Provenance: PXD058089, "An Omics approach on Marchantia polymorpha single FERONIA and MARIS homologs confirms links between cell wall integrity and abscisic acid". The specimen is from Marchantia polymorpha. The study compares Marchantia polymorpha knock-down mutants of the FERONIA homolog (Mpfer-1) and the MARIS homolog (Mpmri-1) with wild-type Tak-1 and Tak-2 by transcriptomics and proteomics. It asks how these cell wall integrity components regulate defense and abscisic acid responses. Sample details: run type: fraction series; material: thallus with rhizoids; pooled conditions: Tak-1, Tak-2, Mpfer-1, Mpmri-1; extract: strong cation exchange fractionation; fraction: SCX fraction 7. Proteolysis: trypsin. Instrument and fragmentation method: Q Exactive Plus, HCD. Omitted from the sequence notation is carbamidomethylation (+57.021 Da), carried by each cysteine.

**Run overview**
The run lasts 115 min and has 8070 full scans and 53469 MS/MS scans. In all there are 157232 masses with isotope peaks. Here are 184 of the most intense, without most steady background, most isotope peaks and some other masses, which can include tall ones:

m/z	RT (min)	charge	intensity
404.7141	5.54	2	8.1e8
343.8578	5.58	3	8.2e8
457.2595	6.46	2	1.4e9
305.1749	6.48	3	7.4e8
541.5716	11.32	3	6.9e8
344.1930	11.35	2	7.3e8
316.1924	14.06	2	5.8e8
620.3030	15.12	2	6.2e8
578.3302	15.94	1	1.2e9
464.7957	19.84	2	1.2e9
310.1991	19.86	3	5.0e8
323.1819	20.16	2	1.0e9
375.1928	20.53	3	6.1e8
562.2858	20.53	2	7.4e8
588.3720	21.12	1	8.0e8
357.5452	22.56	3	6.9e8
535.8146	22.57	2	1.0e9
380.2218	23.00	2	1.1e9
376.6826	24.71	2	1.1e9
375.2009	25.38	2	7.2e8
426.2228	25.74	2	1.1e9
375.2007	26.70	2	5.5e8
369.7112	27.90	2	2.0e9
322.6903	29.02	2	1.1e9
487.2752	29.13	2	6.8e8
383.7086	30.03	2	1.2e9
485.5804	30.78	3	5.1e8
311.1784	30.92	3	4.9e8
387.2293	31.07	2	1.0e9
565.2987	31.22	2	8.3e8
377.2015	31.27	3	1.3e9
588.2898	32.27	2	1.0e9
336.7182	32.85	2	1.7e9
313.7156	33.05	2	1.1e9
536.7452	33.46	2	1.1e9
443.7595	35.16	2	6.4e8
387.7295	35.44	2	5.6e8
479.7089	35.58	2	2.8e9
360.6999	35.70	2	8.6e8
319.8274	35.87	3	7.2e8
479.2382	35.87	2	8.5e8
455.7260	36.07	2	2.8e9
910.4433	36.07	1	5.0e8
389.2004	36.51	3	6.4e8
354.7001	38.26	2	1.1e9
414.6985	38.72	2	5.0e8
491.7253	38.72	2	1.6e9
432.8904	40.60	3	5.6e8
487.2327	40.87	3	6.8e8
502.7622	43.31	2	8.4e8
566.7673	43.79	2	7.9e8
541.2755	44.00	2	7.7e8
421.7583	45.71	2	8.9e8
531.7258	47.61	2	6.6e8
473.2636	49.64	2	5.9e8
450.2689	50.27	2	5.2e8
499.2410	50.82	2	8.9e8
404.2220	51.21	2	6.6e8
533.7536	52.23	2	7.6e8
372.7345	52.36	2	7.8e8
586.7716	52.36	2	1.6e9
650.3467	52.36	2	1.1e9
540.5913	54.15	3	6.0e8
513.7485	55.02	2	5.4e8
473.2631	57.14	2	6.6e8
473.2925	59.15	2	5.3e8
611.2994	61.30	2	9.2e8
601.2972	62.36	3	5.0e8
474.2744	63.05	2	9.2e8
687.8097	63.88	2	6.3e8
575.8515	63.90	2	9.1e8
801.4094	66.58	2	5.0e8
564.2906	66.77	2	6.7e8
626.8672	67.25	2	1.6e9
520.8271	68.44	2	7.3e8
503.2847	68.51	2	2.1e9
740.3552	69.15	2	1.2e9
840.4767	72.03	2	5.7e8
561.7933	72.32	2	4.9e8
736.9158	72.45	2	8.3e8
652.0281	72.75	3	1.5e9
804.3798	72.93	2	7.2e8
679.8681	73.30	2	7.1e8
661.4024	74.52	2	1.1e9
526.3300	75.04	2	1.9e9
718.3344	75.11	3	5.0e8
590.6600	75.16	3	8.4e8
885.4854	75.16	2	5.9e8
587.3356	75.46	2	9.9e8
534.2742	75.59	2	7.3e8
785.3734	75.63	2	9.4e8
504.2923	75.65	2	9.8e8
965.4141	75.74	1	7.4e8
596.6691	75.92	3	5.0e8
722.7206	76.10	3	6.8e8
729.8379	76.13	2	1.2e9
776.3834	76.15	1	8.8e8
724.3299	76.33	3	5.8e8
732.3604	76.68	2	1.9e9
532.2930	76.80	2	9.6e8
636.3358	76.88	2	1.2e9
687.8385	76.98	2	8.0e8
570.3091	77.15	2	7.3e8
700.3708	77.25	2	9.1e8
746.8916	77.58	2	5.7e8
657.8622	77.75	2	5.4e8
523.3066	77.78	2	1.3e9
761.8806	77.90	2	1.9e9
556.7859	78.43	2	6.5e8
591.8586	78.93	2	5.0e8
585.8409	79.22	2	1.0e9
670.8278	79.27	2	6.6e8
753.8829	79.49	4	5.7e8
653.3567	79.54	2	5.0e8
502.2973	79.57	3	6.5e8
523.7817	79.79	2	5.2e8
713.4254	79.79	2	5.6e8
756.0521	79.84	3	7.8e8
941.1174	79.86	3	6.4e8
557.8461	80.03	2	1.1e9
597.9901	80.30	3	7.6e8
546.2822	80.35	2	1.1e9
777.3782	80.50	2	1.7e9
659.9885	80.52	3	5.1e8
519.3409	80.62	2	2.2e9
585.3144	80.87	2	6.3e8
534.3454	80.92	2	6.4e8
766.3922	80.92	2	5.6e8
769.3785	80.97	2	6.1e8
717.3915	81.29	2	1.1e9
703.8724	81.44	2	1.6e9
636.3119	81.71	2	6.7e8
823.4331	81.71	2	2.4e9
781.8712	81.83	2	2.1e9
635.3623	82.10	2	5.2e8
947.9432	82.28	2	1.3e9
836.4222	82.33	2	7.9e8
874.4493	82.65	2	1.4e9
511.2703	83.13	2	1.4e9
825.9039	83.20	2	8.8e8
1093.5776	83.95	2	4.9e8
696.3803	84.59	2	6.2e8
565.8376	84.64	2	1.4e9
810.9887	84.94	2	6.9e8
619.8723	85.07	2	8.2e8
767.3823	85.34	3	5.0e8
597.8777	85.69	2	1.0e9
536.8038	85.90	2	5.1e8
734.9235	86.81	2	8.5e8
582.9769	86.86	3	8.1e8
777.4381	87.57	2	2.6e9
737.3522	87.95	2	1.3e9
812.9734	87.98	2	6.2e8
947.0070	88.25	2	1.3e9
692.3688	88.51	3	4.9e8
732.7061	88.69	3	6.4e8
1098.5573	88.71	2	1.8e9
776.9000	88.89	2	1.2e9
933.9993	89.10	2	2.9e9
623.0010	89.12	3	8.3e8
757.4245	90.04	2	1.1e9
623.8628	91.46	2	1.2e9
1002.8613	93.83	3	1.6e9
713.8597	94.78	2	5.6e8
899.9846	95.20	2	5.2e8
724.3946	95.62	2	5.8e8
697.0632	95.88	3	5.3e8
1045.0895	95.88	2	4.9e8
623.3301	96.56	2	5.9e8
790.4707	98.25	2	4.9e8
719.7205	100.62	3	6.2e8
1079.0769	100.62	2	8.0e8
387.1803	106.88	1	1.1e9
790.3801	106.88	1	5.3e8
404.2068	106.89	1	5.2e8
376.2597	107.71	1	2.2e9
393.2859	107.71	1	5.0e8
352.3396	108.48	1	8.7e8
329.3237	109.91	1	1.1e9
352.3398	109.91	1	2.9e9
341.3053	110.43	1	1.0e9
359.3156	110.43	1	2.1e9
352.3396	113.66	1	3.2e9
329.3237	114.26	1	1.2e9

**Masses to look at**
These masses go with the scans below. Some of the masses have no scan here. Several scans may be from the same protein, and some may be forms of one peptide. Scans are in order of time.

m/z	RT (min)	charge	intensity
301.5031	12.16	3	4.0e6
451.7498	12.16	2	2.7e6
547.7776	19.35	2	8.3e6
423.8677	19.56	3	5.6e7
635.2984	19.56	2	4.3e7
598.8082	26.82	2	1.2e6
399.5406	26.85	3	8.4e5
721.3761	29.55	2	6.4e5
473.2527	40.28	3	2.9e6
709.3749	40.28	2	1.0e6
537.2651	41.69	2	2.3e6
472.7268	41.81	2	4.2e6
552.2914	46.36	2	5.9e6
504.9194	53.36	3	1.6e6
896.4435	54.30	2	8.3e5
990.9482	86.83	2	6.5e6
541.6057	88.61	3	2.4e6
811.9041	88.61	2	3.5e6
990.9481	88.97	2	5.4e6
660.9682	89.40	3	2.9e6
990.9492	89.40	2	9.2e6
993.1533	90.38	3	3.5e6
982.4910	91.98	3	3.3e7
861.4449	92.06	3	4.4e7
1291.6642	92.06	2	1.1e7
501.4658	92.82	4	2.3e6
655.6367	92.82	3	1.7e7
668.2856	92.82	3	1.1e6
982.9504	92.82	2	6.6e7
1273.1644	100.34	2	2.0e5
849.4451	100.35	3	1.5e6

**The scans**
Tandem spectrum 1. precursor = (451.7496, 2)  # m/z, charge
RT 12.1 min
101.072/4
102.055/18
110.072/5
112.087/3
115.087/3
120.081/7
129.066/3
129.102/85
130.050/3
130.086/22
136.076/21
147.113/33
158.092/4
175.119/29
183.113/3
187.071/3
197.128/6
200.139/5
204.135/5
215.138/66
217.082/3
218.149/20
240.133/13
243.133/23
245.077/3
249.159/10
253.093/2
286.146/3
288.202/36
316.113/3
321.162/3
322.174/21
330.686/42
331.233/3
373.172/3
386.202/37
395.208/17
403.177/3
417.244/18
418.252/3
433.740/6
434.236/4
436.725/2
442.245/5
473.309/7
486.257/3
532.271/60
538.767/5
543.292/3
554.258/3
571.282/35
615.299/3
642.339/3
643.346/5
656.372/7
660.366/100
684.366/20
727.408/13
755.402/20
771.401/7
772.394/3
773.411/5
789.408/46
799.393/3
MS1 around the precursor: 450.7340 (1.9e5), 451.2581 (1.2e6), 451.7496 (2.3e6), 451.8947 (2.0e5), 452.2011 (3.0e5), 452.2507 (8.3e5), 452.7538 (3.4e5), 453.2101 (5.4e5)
Possible peptides:
* LEKDEIR, probability 99%
Source protein: Uncharacterized protein (AXG93_2415s1040, A0A176VWJ9)
Ions assigned: y1 at 175.119, y2 at 288.202, y3 at 417.244, y4 at 532.271, y5 at 660.366, y5++ at 330.686, y6 at 789.408, y6++ at 395.208, b2 at 243.133, b4 at 486.257, b5 at 615.299, y1-NH3 at 158.092, y5-NH3++ at 322.174, y6-H2O at 771.401, y6-H2O++ at 386.202, a2 at 215.138, int. DE-CO at 217.082, int. DE at 245.077, int. EKD at 373.172, imm(E) at 102.055, imm(R-NH3) at 112.087

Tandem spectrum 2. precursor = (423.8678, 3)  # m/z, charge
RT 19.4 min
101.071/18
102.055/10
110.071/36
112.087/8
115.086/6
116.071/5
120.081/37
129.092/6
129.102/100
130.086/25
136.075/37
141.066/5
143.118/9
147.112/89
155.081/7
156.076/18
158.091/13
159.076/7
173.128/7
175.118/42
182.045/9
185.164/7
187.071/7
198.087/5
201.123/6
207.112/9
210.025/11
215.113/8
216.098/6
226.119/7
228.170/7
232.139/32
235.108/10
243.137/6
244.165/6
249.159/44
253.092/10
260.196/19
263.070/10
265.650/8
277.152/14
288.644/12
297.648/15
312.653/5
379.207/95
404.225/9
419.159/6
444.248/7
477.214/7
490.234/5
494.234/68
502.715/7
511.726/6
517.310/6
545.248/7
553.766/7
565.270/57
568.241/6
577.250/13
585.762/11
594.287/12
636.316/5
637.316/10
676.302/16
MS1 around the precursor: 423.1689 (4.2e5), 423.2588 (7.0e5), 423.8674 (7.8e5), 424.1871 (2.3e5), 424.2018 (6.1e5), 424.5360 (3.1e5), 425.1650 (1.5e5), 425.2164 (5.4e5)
Possible peptides:
* VKDM[Oxidation]SQADFGR, probability 99%
Source protein: Adenosylhomocysteinase (AXG93_4360s1170, A0A176W2L4)
Ions assigned: y1 at 175.118, y2 at 232.139, y3 at 379.207, y4 at 494.234, y5 at 565.270, y10++ at 585.762, b2 at 228.170, b4 at 490.234, y1-NH3 at 158.091, y2-NH3 at 215.113, y6-NH3 at 676.302, y10-CH4SO++ at 553.766, y10-NH3++ at 577.250, imm(Q) at 101.071, imm(R-NH3) at 112.087, imm(F) at 120.081

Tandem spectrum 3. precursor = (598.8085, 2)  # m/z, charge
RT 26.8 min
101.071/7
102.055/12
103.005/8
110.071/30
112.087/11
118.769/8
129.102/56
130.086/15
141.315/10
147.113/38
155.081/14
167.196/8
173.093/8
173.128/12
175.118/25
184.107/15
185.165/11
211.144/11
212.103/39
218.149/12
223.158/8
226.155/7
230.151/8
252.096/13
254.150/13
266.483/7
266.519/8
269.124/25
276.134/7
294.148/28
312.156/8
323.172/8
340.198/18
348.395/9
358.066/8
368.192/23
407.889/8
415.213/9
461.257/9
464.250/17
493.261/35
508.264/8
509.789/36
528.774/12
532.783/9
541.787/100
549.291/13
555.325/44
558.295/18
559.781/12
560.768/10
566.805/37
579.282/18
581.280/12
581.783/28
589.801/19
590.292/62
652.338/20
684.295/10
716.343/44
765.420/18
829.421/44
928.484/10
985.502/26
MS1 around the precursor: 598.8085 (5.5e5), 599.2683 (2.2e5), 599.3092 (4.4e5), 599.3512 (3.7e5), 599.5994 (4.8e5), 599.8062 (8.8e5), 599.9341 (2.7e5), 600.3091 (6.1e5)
Possible peptides:
* NPGVIHDAVM[Oxidation]K, probability 99%
Source protein: Purple acid phosphatase (AXG93_4343s1190, A0A176VVN2)
Ions assigned: y1 at 147.113, y2 at 294.148, y4 at 464.250, y5 at 579.282, y6 at 716.343, y7 at 829.421, y7++ at 415.213, y8 at 928.484, y9 at 985.502, y9++ at 493.261, y10++ at 541.787, b2 at 212.103, b3 at 269.124, b4 at 368.192, y1-H2O at 129.102, y1-NH3 at 130.086, y2-CH4SO at 230.151, y2-H2O at 276.134, y6-CH4SO at 652.338, y7-CH4SO at 765.420, y9-CH4SO++ at 461.257, y10-CH4SO++ at 509.789, y10-H2O++ at 532.783, b3-NH3 at 252.096, a2 at 184.107, a4 at 340.198, prec-CH4SO++ at 566.805, prec-H2O++ at 589.801, prec-NH3++ at 590.292, int. PG at 155.081, int. PGV at 254.150, imm(H) at 110.071

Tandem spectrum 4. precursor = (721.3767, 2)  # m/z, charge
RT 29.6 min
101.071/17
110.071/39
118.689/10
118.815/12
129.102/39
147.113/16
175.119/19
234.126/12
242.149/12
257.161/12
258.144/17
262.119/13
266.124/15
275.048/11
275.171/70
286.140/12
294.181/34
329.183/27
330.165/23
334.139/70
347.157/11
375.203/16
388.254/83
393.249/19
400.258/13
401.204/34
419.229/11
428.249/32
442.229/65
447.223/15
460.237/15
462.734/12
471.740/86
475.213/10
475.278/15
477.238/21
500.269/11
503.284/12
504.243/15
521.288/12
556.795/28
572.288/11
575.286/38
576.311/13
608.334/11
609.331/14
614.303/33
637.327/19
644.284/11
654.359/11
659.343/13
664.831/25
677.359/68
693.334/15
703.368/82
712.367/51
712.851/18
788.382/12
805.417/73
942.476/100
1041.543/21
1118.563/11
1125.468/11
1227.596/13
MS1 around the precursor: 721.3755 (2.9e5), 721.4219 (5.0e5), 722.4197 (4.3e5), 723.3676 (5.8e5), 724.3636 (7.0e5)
Possible peptides:
* LTDAVHQTVTSGGR, probability 99%
Source protein: Uncharacterized protein (AXG93_2415s1040, A0A176VWJ9)
Ions assigned: y1 at 175.119, y5 at 477.238, y6 at 576.311, y7 at 677.359, y8 at 805.417, y9 at 942.476, y9++ at 471.740, y10 at 1041.543, y11++ at 556.795, y12 at 1227.596, y12++ at 614.303, y13++ at 664.831, b3 at 330.165, b4 at 401.204, b5 at 500.269, b6 at 637.327, y7-H2O at 659.343, y8-NH3 at 788.382, y9-H2O++ at 462.734, a6 at 609.331, prec-H2O++ at 712.367, prec-NH3++ at 712.851, int. HQ at 266.124, int. DAV at 286.140, int. QTV at 329.183, imm(Q) at 101.071, imm(H) at 110.071

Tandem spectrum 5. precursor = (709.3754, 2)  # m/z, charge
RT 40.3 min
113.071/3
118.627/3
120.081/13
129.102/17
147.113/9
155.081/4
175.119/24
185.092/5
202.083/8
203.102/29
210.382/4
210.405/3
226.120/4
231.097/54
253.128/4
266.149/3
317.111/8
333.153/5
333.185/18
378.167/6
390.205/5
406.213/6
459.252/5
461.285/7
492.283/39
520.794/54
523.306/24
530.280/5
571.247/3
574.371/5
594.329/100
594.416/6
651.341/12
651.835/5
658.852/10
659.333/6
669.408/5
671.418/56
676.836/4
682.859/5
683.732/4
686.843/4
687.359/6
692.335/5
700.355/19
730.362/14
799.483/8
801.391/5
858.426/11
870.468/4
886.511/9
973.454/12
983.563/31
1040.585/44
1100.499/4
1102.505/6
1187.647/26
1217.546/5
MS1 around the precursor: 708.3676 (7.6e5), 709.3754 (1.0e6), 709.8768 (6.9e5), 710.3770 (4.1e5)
Possible peptides:
* TEFGPSQPLKGTR, probability 99%
Source protein: Adenosylhomocysteinase (AXG93_4360s1170, A0A176W2L4)
Ions assigned: y1 at 175.119, y3 at 333.185, y4 at 461.285, y5 at 574.371, y6 at 671.418, y7 at 799.483, y8 at 886.511, y9 at 983.563, y9++ at 492.283, y10 at 1040.585, y10++ at 520.794, y11 at 1187.647, y11++ at 594.329, y12++ at 658.852, b2 at 231.097, b3 at 378.167, a2 at 203.102, int. GP at 155.081, int. PS at 185.092, int. QP at 226.120, imm(F) at 120.081

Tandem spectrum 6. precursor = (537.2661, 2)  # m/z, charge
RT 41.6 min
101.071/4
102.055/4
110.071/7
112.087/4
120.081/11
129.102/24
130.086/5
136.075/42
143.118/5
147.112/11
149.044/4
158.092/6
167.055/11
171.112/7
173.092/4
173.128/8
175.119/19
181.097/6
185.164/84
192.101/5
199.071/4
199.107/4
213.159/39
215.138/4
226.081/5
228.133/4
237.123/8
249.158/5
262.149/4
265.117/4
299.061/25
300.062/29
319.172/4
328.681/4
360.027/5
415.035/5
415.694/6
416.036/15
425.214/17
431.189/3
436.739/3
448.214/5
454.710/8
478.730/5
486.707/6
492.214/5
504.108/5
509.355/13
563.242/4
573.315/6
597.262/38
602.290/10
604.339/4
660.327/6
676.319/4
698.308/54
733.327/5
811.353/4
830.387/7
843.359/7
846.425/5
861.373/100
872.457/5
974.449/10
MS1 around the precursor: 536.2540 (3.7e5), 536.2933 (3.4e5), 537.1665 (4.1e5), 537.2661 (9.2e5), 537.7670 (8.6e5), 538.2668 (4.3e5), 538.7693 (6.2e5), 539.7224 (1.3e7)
Possible peptides:
* VLYTGDYSR, probability 99%
Source protein: Uncharacterized protein (AXG93_2415s1040, A0A176VWJ9)
Ions assigned: y1 at 175.119, y2 at 262.149, y3 at 425.214, y5 at 597.262, y6 at 698.308, y7 at 861.373, y7++ at 431.189, y8 at 974.449, b2 at 213.159, y1-NH3 at 158.092, y7-H2O at 843.359, y8-H2O++ at 478.730, a2 at 185.164, int. YT-CO at 237.123, int. YT at 265.117, imm(R-NH3) at 112.087, imm(Y) at 136.075

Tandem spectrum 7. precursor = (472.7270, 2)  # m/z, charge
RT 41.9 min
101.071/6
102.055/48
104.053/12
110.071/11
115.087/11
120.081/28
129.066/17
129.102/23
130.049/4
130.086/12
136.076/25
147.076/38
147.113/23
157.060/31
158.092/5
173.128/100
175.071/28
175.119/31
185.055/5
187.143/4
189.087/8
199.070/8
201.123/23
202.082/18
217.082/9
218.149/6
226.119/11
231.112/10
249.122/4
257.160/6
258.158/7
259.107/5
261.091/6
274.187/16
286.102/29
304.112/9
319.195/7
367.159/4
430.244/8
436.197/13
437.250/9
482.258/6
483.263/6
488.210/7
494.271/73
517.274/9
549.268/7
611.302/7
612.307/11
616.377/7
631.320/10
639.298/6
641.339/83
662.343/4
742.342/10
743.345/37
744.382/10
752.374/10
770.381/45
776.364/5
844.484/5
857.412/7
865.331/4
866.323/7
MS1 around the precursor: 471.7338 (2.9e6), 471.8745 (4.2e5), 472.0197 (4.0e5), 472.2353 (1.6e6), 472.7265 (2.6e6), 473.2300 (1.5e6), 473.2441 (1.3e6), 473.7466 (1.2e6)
Possible peptides:
* SSEFGYVR, probability 99%
Source protein: Purple acid phosphatase (AXG93_4343s1190, A0A176VVN2)
Ions assigned: y1 at 175.119, y2 at 274.187, y3 at 437.250, y4 at 494.271, y5 at 641.339, y6 at 770.381, y7 at 857.412, b2 at 175.071, b3 at 304.112, y1-NH3 at 158.092, y2-NH3 at 257.160, y6-H2O at 752.374, b2-H2O at 157.060, b3-H2O at 286.102, a2 at 147.076, int. SE-CO at 189.087, int. SE-H2O at 199.070, int. SE at 217.082, imm(E) at 102.055, imm(F) at 120.081, imm(Y) at 136.076

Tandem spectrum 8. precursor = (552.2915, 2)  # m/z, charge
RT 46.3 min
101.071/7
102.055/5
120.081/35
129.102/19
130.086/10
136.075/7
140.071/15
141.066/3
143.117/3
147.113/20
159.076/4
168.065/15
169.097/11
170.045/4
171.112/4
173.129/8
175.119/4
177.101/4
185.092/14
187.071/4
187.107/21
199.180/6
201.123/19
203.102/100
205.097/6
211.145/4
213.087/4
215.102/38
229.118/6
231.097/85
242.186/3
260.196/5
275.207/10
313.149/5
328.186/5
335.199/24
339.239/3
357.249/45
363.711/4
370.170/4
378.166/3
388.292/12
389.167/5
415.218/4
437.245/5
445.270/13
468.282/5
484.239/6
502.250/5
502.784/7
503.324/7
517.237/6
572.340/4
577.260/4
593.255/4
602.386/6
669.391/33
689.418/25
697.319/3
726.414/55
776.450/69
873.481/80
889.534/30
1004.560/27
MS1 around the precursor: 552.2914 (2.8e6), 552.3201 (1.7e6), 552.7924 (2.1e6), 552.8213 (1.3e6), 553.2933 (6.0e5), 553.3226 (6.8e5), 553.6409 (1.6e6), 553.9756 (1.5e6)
Against scan 5, this peptide measures about 314.17 Da lighter. Recurring here: that scan's b2 and b3. Moved by the same mass: scan 5's y4 to 147.113 (y1 here), y5 to 260.196 (y2 here), y6 to 357.249 (y3 here), y8 to 572.340 (y5 here), y9 to 669.391 (y6 here).
Possible peptides:
* TEFGPSQPLK, probability 99%
Source protein: Adenosylhomocysteinase (AXG93_4360s1170, A0A176W2L4)
Ions assigned: y1 at 147.113, y2 at 260.196, y3 at 357.249, y5 at 572.340, y6 at 669.391, y6++ at 335.199, y7 at 726.414, y7++ at 363.711, y8 at 873.481, y8++ at 437.245, b2 at 231.097, b3 at 378.166, y1-H2O at 129.102, y1-NH3 at 130.086, y2-H2O at 242.186, y3-H2O at 339.239, y4-NH3 at 468.282, b2-H2O at 213.087, a2 at 203.102, int. FG-CO at 177.101, int. PS at 185.092, int. FG at 205.097, int. PL at 211.145, int. PSQ at 313.149, int. GPSQ at 370.170, imm(Q) at 101.071, imm(E) at 102.055, imm(F) at 120.081
Probably co-isolated: VDISSVDLKK, 2+, precursor 552.32. Ions: b2 at 215.102, y2 at 275.207, b3 at 328.186, y3 at 388.292, b4 at 415.218, b5 at 502.250, y5 at 602.386, y6 at 689.418, y7 at 776.450, y8 at 889.534, y9 at 1004.560

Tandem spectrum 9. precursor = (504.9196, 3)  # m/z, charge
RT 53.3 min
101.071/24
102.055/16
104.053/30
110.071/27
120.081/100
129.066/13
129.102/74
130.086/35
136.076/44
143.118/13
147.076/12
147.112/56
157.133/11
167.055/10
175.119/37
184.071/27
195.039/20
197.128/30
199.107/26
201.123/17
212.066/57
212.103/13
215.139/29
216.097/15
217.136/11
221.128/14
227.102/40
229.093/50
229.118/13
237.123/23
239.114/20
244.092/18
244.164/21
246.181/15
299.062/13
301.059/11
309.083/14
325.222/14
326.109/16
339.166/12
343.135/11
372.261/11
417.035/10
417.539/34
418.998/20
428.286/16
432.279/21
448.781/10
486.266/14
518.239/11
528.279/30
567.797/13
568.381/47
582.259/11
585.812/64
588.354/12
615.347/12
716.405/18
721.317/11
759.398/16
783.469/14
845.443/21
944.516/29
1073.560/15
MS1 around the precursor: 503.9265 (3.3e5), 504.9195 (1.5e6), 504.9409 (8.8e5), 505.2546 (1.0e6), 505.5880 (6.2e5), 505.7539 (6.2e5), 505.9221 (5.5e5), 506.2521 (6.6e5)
Possible peptides:
* NNNPEVEFHSVVK, probability 99%
Source protein: CobW C-terminal domain-containing protein (AXG93_436s1090, A0A176VBQ4)
Ions assigned: y1 at 147.112, y2 at 246.181, y4 at 432.279, y6 at 716.405, y7 at 845.443, y8 at 944.516, y9 at 1073.560, y10++ at 585.812, b2 at 229.093, b3 at 343.135, y1-H2O at 129.102, y1-NH3 at 130.086, y9-H2O++ at 528.279, b2-NH3 at 212.066, b3-NH3 at 326.109, imm(E) at 102.055, imm(H) at 110.071, imm(F) at 120.081

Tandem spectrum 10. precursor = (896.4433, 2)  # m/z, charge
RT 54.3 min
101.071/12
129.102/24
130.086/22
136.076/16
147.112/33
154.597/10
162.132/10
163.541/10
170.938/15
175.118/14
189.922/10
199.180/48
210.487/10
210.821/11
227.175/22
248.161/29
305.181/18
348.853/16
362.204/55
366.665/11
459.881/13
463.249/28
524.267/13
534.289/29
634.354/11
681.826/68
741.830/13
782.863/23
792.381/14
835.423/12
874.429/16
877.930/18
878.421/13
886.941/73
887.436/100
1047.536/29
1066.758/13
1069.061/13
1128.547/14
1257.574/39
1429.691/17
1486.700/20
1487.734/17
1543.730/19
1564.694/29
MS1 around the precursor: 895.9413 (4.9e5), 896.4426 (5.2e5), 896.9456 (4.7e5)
Possible peptides:
* IISDAEDRVEEATGGTK as its M+1 isotope, probability 99%
Source protein: CobW C-terminal domain-containing protein (AXG93_436s1090, A0A176VBQ4)
Ions assigned: y1 at 147.112, y2 at 248.161, y3 at 305.181, y4 at 362.204, y5 at 463.249, y6 at 534.289, y8 at 792.381, y10 at 1047.536, y10++ at 524.267, y13++ at 681.826, y15 at 1564.694, y15++ at 782.863, b2 at 227.175, b10 at 1128.547, b11 at 1257.574, b13 at 1429.691, b14 at 1486.700, b15 at 1543.730, y1-H2O at 129.102, y1-NH3 at 130.086, y9-NH3 at 874.429, a2 at 199.180, prec-H2O++ at 886.941, prec-NH3++ at 887.436

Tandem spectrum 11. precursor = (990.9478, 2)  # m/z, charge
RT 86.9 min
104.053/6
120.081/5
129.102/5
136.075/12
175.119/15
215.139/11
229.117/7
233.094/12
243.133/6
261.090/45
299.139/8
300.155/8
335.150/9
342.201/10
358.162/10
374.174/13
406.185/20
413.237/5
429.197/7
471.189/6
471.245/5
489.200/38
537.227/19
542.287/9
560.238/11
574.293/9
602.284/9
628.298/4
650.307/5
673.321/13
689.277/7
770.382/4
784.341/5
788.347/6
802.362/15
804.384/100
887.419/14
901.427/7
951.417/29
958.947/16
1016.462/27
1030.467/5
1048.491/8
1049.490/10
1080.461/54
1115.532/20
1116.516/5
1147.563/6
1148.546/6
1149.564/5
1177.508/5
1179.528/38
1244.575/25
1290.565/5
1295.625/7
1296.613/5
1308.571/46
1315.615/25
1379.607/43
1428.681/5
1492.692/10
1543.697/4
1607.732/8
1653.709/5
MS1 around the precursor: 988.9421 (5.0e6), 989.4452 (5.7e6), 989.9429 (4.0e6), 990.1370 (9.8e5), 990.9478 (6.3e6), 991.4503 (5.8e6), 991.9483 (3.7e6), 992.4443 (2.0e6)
Possible peptides:
* MELDLAEVEM[Oxidation]PGLMACR, probability 99%
Source protein: Adenosylhomocysteinase (AXG93_4360s1170, A0A176W2L4)
Ions assigned: y1 at 175.119, y2 at 335.150, y3 at 406.185, y4 at 537.227, y5 at 650.307, y7 at 804.384, y8 at 951.417, y9 at 1080.461, y10 at 1179.528, y11 at 1308.571, y12 at 1379.607, y13 at 1492.692, y14 at 1607.732, b2 at 261.090, b3 at 374.174, b4 at 489.200, b5 at 602.284, b6 at 673.321, b7 at 802.362, b8 at 901.427, b9 at 1030.467, b10 at 1177.508, y8-CH4SO at 887.419, y9-CH4SO at 1016.462, y10-CH4SO at 1115.532, y11-CH4SO at 1244.575, y11-H2O at 1290.565, y12-CH4SO at 1315.615, b4-H2O at 471.189, a2 at 233.094, a5 at 574.293, prec-CH4SO++ at 958.947, int. EL-CO at 215.139, int. LD at 229.117, int. EL at 243.133, int. DLA at 300.155, int. LDL at 342.201, int. ELD at 358.162, int. LDLA at 413.237, int. DLAE at 429.197, int. ELDL at 471.245, imm(M) at 104.053

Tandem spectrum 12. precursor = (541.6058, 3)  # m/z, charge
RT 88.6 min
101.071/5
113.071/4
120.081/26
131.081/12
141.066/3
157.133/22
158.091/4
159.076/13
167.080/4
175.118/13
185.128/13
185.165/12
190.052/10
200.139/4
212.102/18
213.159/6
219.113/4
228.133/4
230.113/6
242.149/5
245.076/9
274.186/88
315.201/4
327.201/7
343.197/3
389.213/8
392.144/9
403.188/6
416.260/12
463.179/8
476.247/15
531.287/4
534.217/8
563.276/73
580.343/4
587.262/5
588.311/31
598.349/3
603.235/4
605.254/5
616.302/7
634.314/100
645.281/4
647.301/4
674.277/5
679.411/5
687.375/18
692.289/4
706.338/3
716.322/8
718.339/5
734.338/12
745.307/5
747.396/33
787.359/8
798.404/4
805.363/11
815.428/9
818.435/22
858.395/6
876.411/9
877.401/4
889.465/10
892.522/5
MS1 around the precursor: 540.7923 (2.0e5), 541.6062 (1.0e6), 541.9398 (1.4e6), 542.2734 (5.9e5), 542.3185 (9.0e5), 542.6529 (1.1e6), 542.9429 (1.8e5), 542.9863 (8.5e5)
Possible peptides:
* ASAIDEFAALASSDVR, probability 99%
Source protein: CobW C-terminal domain-containing protein (AXG93_436s1090, A0A176VBQ4)
Ions assigned: y1 at 175.118, y2 at 274.186, y3 at 389.213, y4 at 476.247, y5 at 563.276, y6 at 634.314, y7 at 747.396, y8 at 818.435, y9 at 889.465, b2 at 159.076, b3 at 230.113, b4 at 343.197, b6 at 587.262, b7 at 734.338, b8 at 805.363, b9 at 876.411, y1-NH3 at 158.091, y6-H2O at 616.302, b2-H2O at 141.066, b3-H2O at 212.102, b7-H2O at 716.322, b8-H2O at 787.359, b9-H2O at 858.395, a2 at 131.081, a4 at 315.201, a7 at 706.338, int. AI-CO at 157.133, int. AI at 185.128, int. FA at 219.113, int. DE at 245.076, int. DEF at 392.144, int. DEFA at 463.179, imm(F) at 120.081
Probably co-isolated: IVNIGTVLQVGDGIAR, 3+, precursor 542.32. Ions: b2 at 213.159, b3 at 327.201, y4 at 416.260, y5 at 531.287, y6 at 588.311, y7 at 687.375

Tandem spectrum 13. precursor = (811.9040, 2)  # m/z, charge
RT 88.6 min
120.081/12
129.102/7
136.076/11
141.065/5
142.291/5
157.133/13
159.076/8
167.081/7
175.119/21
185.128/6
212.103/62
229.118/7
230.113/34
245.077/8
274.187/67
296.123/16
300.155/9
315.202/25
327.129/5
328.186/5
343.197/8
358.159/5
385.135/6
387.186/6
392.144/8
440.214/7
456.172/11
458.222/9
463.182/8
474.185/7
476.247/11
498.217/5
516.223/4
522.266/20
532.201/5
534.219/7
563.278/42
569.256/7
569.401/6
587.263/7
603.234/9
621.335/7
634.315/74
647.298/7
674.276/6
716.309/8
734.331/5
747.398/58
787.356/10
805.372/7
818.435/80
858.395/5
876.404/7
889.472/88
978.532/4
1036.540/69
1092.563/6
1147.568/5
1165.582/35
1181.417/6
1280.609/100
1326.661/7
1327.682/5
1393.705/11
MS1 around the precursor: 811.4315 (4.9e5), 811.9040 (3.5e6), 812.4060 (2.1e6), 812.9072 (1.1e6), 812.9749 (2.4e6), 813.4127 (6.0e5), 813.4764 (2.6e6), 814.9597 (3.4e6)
Same neutral mass as scan 12, at another charge and at about the same time. The peaks in common include that scan's y1, y2, y4, y5, y6, y7, y8 and y9.
Possible peptides:
* ASAIDEFAALASSDVR, probability 99%
Source protein: CobW C-terminal domain-containing protein (AXG93_436s1090, A0A176VBQ4)
Ions assigned: y1 at 175.119, y2 at 274.187, y4 at 476.247, y5 at 563.278, y6 at 634.315, y7 at 747.398, y8 at 818.435, y9 at 889.472, y10 at 1036.540, y11 at 1165.582, y12 at 1280.609, y13 at 1393.705, b2 at 159.076, b3 at 230.113, b4 at 343.197, b5 at 458.222, b6 at 587.263, b7 at 734.331, b8 at 805.372, b9 at 876.404, b12 at 1147.568, b2-H2O at 141.065, b3-H2O at 212.103, b5-H2O at 440.214, b6-H2O at 569.256, b8-H2O at 787.356, b9-H2O at 858.395, a4 at 315.202, int. AI-CO at 157.133, int. AI at 185.128, int. ID at 229.118, int. DE at 245.077, int. AID at 300.155, int. IDE at 358.159, int. SAID at 387.186, int. DEF at 392.144, int. DEFA at 463.182, imm(F) at 120.081

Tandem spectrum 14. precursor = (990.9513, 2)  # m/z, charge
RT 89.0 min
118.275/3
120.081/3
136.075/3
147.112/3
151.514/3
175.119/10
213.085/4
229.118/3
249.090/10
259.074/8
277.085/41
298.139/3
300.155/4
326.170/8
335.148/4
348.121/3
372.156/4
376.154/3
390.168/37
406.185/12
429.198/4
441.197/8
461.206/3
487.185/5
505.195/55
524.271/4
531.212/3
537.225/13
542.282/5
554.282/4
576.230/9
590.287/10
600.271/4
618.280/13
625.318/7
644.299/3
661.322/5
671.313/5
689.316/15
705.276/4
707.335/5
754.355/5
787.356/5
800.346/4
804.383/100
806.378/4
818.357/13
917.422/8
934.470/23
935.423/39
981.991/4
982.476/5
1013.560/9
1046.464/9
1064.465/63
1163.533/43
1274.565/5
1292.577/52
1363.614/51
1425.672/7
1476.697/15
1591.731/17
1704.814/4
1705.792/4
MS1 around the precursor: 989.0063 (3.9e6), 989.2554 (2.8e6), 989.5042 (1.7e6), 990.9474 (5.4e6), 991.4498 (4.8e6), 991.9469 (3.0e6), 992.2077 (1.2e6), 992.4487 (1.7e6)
The same precursor as scan 11, but 2 min later. A modification may sit on another residue here, which would move the fragments between the two sites. Shared peaks include scan 11's y1, y2, y3, y4 and y7.
Possible peptides:
* M[Oxidation]ELDLAEVEMPGLMACR, probability 99%
Source protein: Adenosylhomocysteinase (AXG93_4360s1170, A0A176W2L4)
Ions assigned: y1 at 175.119, y2 at 335.148, y3 at 406.185, y4 at 537.225, y6 at 707.335, y7 at 804.383, y8 at 935.423, y9 at 1064.465, y10 at 1163.533, y11 at 1292.577, y12 at 1363.614, y13 at 1476.697, y14 at 1591.731, y15 at 1704.814, b2 at 277.085, b3 at 390.168, b4 at 505.195, b5 at 618.280, b6 at 689.316, b7 at 818.357, b8 at 917.422, b9 at 1046.464, b11 at 1274.565, y7-NH3 at 787.356, b2-CH4SO at 213.085, b2-H2O at 259.074, b3-CH4SO at 326.170, b3-H2O at 372.156, b4-CH4SO at 441.197, b4-H2O at 487.185, b5-CH4SO at 554.282, b5-H2O at 600.271, b6-CH4SO at 625.318, b7-CH4SO at 754.355, b7-H2O at 800.346, b9-CH4SO at 982.476, a2 at 249.090, a5 at 590.287, a6 at 661.322, int. LD at 229.118, int. DLA at 300.155, int. DLAE at 429.198

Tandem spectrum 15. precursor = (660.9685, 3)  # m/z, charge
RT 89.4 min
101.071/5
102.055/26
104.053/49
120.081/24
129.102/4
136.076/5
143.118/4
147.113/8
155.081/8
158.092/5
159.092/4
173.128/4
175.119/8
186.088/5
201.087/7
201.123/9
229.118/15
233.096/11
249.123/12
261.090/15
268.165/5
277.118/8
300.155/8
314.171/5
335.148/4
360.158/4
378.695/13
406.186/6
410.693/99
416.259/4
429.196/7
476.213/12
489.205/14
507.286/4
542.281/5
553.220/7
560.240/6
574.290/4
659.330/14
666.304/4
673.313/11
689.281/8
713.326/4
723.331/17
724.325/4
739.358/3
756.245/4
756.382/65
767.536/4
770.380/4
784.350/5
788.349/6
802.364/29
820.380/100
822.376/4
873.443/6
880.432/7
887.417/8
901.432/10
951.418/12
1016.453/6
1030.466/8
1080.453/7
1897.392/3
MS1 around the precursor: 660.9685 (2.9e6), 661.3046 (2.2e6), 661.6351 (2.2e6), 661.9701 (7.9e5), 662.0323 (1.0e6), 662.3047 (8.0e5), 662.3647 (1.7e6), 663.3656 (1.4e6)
Same neutral mass as scan 11, in a different charge state, but 3 min later. A modification may sit on another residue here, which would move the fragments between the two sites. The peaks in common include that scan's b7, b8, b9, y1, y2, y3, y8 and y9.
Possible peptides:
* MELDLAEVEMPGLM[Oxidation]ACR, probability 99%
Source protein: Adenosylhomocysteinase (AXG93_4360s1170, A0A176W2L4)
Ions assigned: y1 at 175.119, y2 at 335.148, y3 at 406.186, y4 at 553.220, y4++ at 277.118, y5 at 666.304, y6 at 723.331, y7 at 820.380, y7++ at 410.693, y8 at 951.418, y8++ at 476.213, y9 at 1080.453, b2 at 261.090, b4 at 489.205, b7 at 802.364, b8 at 901.432, b9 at 1030.466, y1-NH3 at 158.092, y6-CH4SO at 659.330, y7-CH4SO at 756.382, y7-CH4SO++ at 378.695, y8-CH4SO at 887.417, b7-H2O at 784.350, a2 at 233.096, a8 at 873.443, int. PG at 155.081, int. AE at 201.087, int. LD-CO at 201.123, int. LD at 229.118, int. PGL at 268.165, int. DLA at 300.155, int. LAE at 314.171, int. VEM at 360.158, int. DLAE at 429.196, imm(E) at 102.055, imm(M) at 104.053

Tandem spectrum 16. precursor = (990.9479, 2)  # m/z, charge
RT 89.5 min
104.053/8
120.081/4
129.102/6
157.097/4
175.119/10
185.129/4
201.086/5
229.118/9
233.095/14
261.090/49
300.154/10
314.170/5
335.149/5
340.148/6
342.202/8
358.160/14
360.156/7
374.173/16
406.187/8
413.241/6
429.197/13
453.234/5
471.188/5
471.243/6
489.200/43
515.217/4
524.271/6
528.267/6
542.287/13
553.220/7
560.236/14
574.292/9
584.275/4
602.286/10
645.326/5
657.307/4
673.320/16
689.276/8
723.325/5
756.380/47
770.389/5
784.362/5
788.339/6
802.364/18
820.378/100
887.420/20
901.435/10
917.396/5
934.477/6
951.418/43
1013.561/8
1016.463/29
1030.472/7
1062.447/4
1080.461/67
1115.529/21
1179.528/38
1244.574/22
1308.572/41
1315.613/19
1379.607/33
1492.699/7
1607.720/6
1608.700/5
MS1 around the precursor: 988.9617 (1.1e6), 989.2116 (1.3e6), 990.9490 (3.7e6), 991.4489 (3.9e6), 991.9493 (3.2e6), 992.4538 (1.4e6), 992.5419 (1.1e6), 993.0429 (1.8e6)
Same precursor as scan 11, but 3 min later. A modification may sit on another residue here, which would move the fragments between the two sites. Recurring here: that scan's y3, y8, y9, y10, y11, y12, y13 and y14.
Possible peptides:
* MELDLAEVEMPGLM[Oxidation]ACR, probability 99%
Source protein: Adenosylhomocysteinase (AXG93_4360s1170, A0A176W2L4)
Ions assigned: y1 at 175.119, y2 at 335.149, y3 at 406.187, y4 at 553.220, y6 at 723.325, y7 at 820.378, y8 at 951.418, y9 at 1080.461, y10 at 1179.528, y11 at 1308.572, y12 at 1379.607, y13 at 1492.699, y14 at 1607.720, b2 at 261.090, b3 at 374.173, b4 at 489.200, b5 at 602.286, b6 at 673.320, b7 at 802.364, b8 at 901.435, b9 at 1030.472, y7-CH4SO at 756.380, y8-CH4SO at 887.420, y9-CH4SO at 1016.463, y9-H2O at 1062.447, y10-CH4SO at 1115.529, y11-CH4SO at 1244.574, y12-CH4SO at 1315.613, b4-H2O at 471.188, b5-H2O at 584.275, a2 at 233.095, a5 at 574.292, a6 at 645.326, int. LA at 185.129, int. AE at 201.086, int. LD at 229.118, int. DLA at 300.154, int. LAE at 314.170, int. ELD-H2O at 340.148, int. LDL at 342.202, int. ELD at 358.160, int. VEM at 360.156, int. LDLA at 413.241, int. DLAE at 429.197, int. ELDL at 471.243, imm(M) at 104.053

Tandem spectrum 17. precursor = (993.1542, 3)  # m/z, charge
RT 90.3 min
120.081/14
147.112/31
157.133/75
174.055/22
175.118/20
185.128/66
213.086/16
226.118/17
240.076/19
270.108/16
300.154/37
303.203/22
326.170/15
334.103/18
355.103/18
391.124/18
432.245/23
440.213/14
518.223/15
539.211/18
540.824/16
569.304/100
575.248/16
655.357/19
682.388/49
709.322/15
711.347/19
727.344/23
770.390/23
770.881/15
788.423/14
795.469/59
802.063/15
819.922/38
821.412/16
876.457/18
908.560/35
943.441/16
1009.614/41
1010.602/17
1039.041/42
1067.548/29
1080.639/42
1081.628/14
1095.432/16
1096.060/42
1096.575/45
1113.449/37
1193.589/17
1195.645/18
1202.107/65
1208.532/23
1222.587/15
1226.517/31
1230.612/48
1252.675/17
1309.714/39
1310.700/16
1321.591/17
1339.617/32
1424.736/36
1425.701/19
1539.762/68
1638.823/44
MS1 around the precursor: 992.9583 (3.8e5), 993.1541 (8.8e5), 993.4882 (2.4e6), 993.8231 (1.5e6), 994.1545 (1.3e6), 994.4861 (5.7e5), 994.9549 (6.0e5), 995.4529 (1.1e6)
Possible peptides:
* ALDW[Dioxidation]GPDGGPDLIVDDGGDATLLIHEGVK, probability 90%
Source protein: Adenosylhomocysteinase (AXG93_4360s1170, A0A176W2L4)
Ions assigned: y1 at 147.112, y3 at 303.203, y4 at 432.245, y5 at 569.304, y6 at 682.388, y7 at 795.469, y8 at 908.560, y9 at 1009.614, y10 at 1080.639, y10++ at 540.824, y12 at 1252.675, y13 at 1309.714, y13++ at 655.357, y14 at 1424.736, y15 at 1539.762, y15++ at 770.390, y16 at 1638.823, y16++ at 819.922, y17++ at 876.457, y20++ at 1039.041, y21++ at 1067.548, y22++ at 1096.060, y24++ at 1202.107, y25++ at 1230.612, b2 at 185.128, b3 at 300.154, b4 at 518.223, b5 at 575.248, b11 at 1113.449, b12 at 1226.517, b13 at 1339.617, y24-NH3++ at 1193.589, b11-H2O at 1095.432, b12-H2O at 1208.532, b13-H2O at 1321.591, a2 at 157.133, int. PD at 213.086, int. GPD at 270.108, int. PDL at 326.170, int. DW[Dioxidation] at 334.103, int. DW[Dioxidation]G at 391.124, int. PDGGPD at 539.211

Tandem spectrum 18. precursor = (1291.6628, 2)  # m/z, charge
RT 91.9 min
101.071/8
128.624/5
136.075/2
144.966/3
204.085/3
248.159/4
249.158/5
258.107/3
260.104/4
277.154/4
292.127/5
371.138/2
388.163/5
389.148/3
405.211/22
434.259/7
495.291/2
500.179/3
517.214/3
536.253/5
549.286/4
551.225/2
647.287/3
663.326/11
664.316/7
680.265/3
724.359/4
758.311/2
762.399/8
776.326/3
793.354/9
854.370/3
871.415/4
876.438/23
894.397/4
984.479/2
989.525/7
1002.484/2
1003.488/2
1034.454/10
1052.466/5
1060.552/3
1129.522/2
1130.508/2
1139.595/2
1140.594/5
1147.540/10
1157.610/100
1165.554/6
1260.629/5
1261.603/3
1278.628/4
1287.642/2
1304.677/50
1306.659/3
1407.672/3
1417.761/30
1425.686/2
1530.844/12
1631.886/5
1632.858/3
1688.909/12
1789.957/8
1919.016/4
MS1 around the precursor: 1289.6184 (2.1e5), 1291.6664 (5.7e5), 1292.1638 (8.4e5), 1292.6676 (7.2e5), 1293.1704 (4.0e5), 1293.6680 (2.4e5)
Possible peptides:
* LYQMQETGTLLFPAINVNDSVTK, probability 99%
Source protein: Adenosylhomocysteinase (AXG93_4360s1170, A0A176W2L4)
Ions assigned: y2 at 248.159, y4 at 434.259, y5 at 549.286, y6 at 663.326, y7 at 762.399, y8 at 876.438, y9 at 989.525, y10 at 1060.552, y11 at 1157.610, y12 at 1304.677, y13 at 1417.761, y14 at 1530.844, y15 at 1631.886, y16 at 1688.909, y17 at 1789.957, y18 at 1919.016, b2 at 277.154, b3 at 405.211, b4 at 536.253, b5 at 664.316, b6 at 793.354, b7 at 894.397, b9 at 1052.466, b10 at 1165.554, b11 at 1278.628, b12 at 1425.686, y11-H2O at 1139.595, y11-NH3 at 1140.594, y12-NH3 at 1287.642, b5-NH3 at 647.287, b6-NH3 at 776.326, b9-H2O at 1034.454, b10-H2O at 1147.540, b11-H2O at 1260.629, b11-NH3 at 1261.603, b12-H2O at 1407.672, a2 at 249.158, int. QE at 258.107, int. QM at 260.104, int. YQ at 292.127, int. MQE-H2O at 371.138, int. QMQ at 388.163, int. MQE at 389.148, int. PAINV at 495.291, int. YQMQ at 551.225, imm(Q) at 101.071, imm(Y) at 136.075

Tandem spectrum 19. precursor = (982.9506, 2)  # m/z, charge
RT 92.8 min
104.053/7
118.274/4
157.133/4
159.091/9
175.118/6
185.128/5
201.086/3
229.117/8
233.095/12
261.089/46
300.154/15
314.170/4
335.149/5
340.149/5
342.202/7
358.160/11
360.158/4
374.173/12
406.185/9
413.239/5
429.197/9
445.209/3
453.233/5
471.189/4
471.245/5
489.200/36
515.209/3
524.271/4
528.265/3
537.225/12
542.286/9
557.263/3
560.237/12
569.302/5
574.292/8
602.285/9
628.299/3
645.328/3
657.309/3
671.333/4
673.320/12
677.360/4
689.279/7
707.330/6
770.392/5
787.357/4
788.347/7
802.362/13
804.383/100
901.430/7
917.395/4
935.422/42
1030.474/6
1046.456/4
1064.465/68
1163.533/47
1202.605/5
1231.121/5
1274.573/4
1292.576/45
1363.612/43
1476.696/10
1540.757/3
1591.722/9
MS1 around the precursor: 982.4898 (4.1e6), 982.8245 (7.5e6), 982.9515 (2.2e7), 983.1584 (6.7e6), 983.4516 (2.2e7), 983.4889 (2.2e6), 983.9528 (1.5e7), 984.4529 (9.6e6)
Relative to scan 11, this peptide measures about 15.99 Da lighter. Recurring here: scan 11's b7, b8, b9, y1, y2, y3, y4 and y7. Moved by the same mass: that scan's y8 to 935.422, y9 to 1064.465, y10 to 1163.533, y11 to 1292.576, y12 to 1363.612.
Possible peptides:
* MELDLAEVEMPGLMACR, probability 99%
Source protein: Adenosylhomocysteinase (AXG93_4360s1170, A0A176W2L4)
Ions assigned: y1 at 175.118, y2 at 335.149, y3 at 406.185, y4 at 537.225, y6 at 707.330, y7 at 804.383, y8 at 935.422, y9 at 1064.465, y10 at 1163.533, y11 at 1292.576, y12 at 1363.612, y13 at 1476.696, y14 at 1591.722, b2 at 261.089, b3 at 374.173, b4 at 489.200, b5 at 602.285, b6 at 673.320, b7 at 802.362, b8 at 901.430, b9 at 1030.474, y7-NH3 at 787.357, y9-H2O at 1046.456, y11-H2O at 1274.573, b4-H2O at 471.189, a2 at 233.095, a5 at 574.292, a6 at 645.328, int. LA-CO at 157.133, int. LA at 185.128, int. AE at 201.086, int. LD at 229.117, int. DLA at 300.154, int. LAE at 314.170, int. ELD-H2O at 340.149, int. LDL at 342.202, int. ELD at 358.160, int. VEM at 360.158, int. LDLA at 413.239, int. DLAE at 429.197, int. ELDL at 471.245, imm(M) at 104.053

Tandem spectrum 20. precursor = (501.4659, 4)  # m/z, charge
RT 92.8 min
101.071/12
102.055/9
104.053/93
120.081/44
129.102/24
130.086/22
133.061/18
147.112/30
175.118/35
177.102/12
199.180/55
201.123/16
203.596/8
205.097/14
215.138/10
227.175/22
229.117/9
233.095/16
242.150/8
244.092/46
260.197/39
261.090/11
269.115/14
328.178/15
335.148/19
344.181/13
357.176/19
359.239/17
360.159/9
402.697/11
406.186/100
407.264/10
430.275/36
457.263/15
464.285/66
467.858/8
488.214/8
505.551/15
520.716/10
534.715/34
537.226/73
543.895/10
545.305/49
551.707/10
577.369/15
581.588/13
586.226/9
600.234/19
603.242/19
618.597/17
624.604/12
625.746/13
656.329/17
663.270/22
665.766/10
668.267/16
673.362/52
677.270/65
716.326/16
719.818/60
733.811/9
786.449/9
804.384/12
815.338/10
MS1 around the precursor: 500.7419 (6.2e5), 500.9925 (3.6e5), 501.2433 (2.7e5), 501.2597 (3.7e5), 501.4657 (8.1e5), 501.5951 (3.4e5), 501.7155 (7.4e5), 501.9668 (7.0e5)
Relative to scan 19, the neutral mass is about 37.95 Da heavier. The peaks in common include scan 19's b2, y1, y2, y3, y4 and y7.
Possible peptides:
* MELDLAEVEMPGLMACR with a calcium ion in place of two protons (+37.947 Da) (unlocalised), probability 90%
Source protein: Adenosylhomocysteinase (AXG93_4360s1170, A0A176W2L4)
Ions assigned: y1 at 175.118, y2 at 335.148, y3 at 406.186, y3++ at 203.596, y4 at 537.226, y4++ at 269.115, y7 at 804.384, y7++ at 402.697, y9++ at 551.707, y11++ at 665.766, y14++ at 815.338, b2 at 261.090, a2 at 233.095, imm(E) at 102.055, imm(M) at 104.053

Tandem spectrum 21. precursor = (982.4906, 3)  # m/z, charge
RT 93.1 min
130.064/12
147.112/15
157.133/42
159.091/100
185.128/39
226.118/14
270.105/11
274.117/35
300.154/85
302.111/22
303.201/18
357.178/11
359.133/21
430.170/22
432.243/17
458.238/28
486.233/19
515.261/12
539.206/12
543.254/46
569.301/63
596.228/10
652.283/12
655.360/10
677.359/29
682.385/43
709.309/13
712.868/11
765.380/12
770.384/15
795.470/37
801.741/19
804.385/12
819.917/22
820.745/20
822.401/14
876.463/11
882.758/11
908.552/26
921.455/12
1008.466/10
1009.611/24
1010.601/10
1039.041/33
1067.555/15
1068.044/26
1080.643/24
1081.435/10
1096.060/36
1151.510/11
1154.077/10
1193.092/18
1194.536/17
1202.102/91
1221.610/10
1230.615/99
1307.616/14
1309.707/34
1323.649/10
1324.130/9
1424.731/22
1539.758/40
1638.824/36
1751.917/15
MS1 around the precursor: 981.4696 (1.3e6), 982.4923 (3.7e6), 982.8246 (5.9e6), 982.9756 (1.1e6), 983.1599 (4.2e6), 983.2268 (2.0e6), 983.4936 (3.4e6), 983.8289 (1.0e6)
Compared with scan 17, this peptide measures about 31.99 Da lighter. Recurring here: that scan's y16, y16++, y17++, y20++, y21++, y22++, y24++ and y25++. Moved by the same mass: scan 17's b4 to 486.233, b5 to 543.254, b12 to 1194.536, b13 to 1307.616.
Possible peptides:
* ALDWGPDGGPDLIVDDGGDATLLIHEGVK, probability 99%
Source protein: Adenosylhomocysteinase (AXG93_4360s1170, A0A176W2L4)
Ions assigned: y1 at 147.112, y3 at 303.201, y4 at 432.243, y5 at 569.301, y6 at 682.385, y7 at 795.470, y8 at 908.552, y10 at 1080.643, y13 at 1309.707, y13++ at 655.360, y14 at 1424.731, y14++ at 712.868, y15 at 1539.758, y15++ at 770.384, y16 at 1638.824, y16++ at 819.917, y17 at 1751.917, y17++ at 876.463, y20++ at 1039.041, y21++ at 1067.555, y22++ at 1096.060, y24++ at 1202.102, y25++ at 1230.615, y26++ at 1323.649, b2 at 185.128, b3 at 300.154, b4 at 486.233, b5 at 543.254, b12 at 1194.536, b13 at 1307.616, y24-H2O++ at 1193.092, y25-H2O++ at 1221.610, a2 at 157.133, a4 at 458.238, a5 at 515.261, int. GPD at 270.105, int. DW-CO at 274.117, int. DW at 302.111, int. DWG at 359.133, int. PDGGPD at 539.206, imm(W) at 159.091

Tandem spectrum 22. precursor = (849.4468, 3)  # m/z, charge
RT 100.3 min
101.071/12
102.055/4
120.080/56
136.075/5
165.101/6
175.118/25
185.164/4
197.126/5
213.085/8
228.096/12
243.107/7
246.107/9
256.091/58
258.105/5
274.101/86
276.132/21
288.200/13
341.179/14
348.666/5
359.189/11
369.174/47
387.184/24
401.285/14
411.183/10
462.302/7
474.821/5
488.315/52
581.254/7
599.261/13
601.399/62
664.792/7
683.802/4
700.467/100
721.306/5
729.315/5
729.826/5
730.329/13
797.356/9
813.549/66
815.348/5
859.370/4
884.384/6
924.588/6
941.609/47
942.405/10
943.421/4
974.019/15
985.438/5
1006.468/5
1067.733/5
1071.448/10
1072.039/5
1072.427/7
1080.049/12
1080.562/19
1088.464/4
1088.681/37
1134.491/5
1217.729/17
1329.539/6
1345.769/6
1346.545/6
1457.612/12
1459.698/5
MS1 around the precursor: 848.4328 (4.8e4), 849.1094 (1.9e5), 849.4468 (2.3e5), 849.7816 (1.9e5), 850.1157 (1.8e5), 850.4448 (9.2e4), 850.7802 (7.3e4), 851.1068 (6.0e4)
Possible peptides:
* DGTLPDPTSTTNQEFQIVLSILR as its M+1 isotope, probability 99%
Source protein: Adenosylhomocysteinase (AXG93_4360s1170, A0A176W2L4)
Ions assigned: y1 at 175.118, y2 at 288.200, y3 at 401.285, y4 at 488.315, y5 at 601.399, y6 at 700.467, y7 at 813.549, y8 at 941.609, y9 at 1088.681, y10 at 1217.729, y11 at 1345.769, y17++ at 974.019, y19++ at 1080.049, b3 at 274.101, b4 at 387.184, b6 at 599.261, b8 at 797.356, b9 at 884.384, b10 at 985.438, b14 at 1457.612, y8-NH3 at 924.588, y8-H2O++ at 462.302, b3-H2O at 256.091, b4-H2O at 369.174, b6-H2O at 581.254, a3 at 246.107, a4 at 359.189, int. PD at 213.085, int. NQ at 243.107, int. QE at 258.105, int. FQ at 276.132, int. PDPT at 411.183, imm(Q) at 101.071, imm(E) at 102.055, imm(F) at 120.080

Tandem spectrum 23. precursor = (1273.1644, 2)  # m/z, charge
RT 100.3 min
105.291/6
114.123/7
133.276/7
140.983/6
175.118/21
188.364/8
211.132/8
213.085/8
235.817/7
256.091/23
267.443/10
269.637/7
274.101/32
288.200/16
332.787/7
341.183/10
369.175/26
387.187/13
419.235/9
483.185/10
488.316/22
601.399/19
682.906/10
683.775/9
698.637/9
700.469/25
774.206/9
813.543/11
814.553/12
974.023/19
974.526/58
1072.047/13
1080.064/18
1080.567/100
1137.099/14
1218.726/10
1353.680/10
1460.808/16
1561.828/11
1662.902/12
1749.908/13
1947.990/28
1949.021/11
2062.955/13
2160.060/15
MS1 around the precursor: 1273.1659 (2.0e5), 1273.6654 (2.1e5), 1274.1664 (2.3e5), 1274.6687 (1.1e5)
Possible peptides:
* DGTLPDPTSTTNQEFQIVLSILR, probability 90%
Source protein: Adenosylhomocysteinase (AXG93_4360s1170, A0A176W2L4)
Ions assigned: y1 at 175.118, y2 at 288.200, y4 at 488.316, y5 at 601.399, y6 at 700.469, y7 at 813.543, y17++ at 974.023, y19++ at 1080.064, b3 at 274.101, b4 at 387.187, b3-H2O at 256.091, b4-H2O at 369.175

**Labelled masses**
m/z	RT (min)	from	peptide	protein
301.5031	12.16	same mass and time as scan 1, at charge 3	LEKDEIR	Uncharacterized protein (A0A176VWJ9)
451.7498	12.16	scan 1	LEKDEIR	Uncharacterized protein (A0A176VWJ9)
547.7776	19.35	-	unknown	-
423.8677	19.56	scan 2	VKDM[Oxidation]SQADFGR	Adenosylhomocysteinase (A0A176W2L4)
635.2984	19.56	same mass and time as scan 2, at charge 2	VKDM[Oxidation]SQADFGR	Adenosylhomocysteinase (A0A176W2L4)
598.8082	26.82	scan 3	NPGVIHDAVM[Oxidation]K	Purple acid phosphatase (A0A176VVN2)
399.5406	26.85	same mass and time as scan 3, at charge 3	NPGVIHDAVM[Oxidation]K	Purple acid phosphatase (A0A176VVN2)
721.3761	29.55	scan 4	LTDAVHQTVTSGGR	Uncharacterized protein (A0A176VWJ9)
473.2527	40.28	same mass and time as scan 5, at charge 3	TEFGPSQPLKGTR	Adenosylhomocysteinase (A0A176W2L4)
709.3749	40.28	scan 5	TEFGPSQPLKGTR	Adenosylhomocysteinase (A0A176W2L4)
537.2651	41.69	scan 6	VLYTGDYSR	Uncharacterized protein (A0A176VWJ9)
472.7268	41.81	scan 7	SSEFGYVR	Purple acid phosphatase (A0A176VVN2)
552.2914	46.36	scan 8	TEFGPSQPLK	Adenosylhomocysteinase (A0A176W2L4)
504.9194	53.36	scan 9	NNNPEVEFHSVVK	CobW C-terminal domain-containing protein (A0A176VBQ4)
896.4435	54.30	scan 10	IISDAEDRVEEATGGTK as its M+1 isotope	CobW C-terminal domain-containing protein (A0A176VBQ4)
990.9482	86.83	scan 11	MELDLAEVEM[Oxidation]PGLMACR	Adenosylhomocysteinase (A0A176W2L4)
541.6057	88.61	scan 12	ASAIDEFAALASSDVR	CobW C-terminal domain-containing protein (A0A176VBQ4)
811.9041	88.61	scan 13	ASAIDEFAALASSDVR	CobW C-terminal domain-containing protein (A0A176VBQ4)
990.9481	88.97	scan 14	M[Oxidation]ELDLAEVEMPGLMACR	Adenosylhomocysteinase (A0A176W2L4)
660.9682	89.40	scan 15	MELDLAEVEMPGLM[Oxidation]ACR	Adenosylhomocysteinase (A0A176W2L4)
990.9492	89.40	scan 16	MELDLAEVEMPGLM[Oxidation]ACR	Adenosylhomocysteinase (A0A176W2L4)
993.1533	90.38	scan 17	ALDW[Dioxidation]GPDGGPDLIVDDGGDATLLIHEGVK	Adenosylhomocysteinase (A0A176W2L4)
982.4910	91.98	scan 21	ALDWGPDGGPDLIVDDGGDATLLIHEGVK	Adenosylhomocysteinase (A0A176W2L4)
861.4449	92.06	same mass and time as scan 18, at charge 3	LYQMQETGTLLFPAINVNDSVTK	Adenosylhomocysteinase (A0A176W2L4)
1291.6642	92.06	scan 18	LYQMQETGTLLFPAINVNDSVTK	Adenosylhomocysteinase (A0A176W2L4)
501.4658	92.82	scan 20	MELDLAEVEMPGLMACR with a calcium ion in place of two protons (+37.947 Da) (unlocalised)	Adenosylhomocysteinase (A0A176W2L4)
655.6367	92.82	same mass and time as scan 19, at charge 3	MELDLAEVEMPGLMACR	Adenosylhomocysteinase (A0A176W2L4)
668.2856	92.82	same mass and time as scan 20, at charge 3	MELDLAEVEMPGLMACR with a calcium ion in place of two protons (+37.947 Da); the site is not settled	Adenosylhomocysteinase (A0A176W2L4)
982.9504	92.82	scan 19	MELDLAEVEMPGLMACR	Adenosylhomocysteinase (A0A176W2L4)
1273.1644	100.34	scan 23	DGTLPDPTSTTNQEFQIVLSILR	Adenosylhomocysteinase (A0A176W2L4)
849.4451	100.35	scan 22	DGTLPDPTSTTNQEFQIVLSILR as its M+1 isotope	Adenosylhomocysteinase (A0A176W2L4)

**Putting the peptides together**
- Scans 1, 4 and 6: 3 peptides of Uncharacterized protein (AXG93_2415s1040, A0A176VWJ9). These scans cover residues 178-186, 226-239 and 609-615 of its 682 residues.
- Scans 2, 5, 8, 11, 14, 15, 16, 17, 18, 19, 20, 21, 22 and 23: 7 peptides of Adenosylhomocysteinase (AXG93_4360s1170, A0A176W2L4). These scans cover residues 131-171, 239-267, 275-297 and 328-350 of its 600 residues.
- Scans 3 and 7: 2 peptides of Purple acid phosphatase (AXG93_4343s1190, A0A176VVN2). These scans cover residues 213-223 and 548-555 of its 649 residues.
- Scans 9, 10, 12 and 13: 3 peptides of CobW C-terminal domain-containing protein (AXG93_436s1090, A0A176VBQ4). These scans cover residues 191-207, 394-409 and 420-432 of its 520 residues.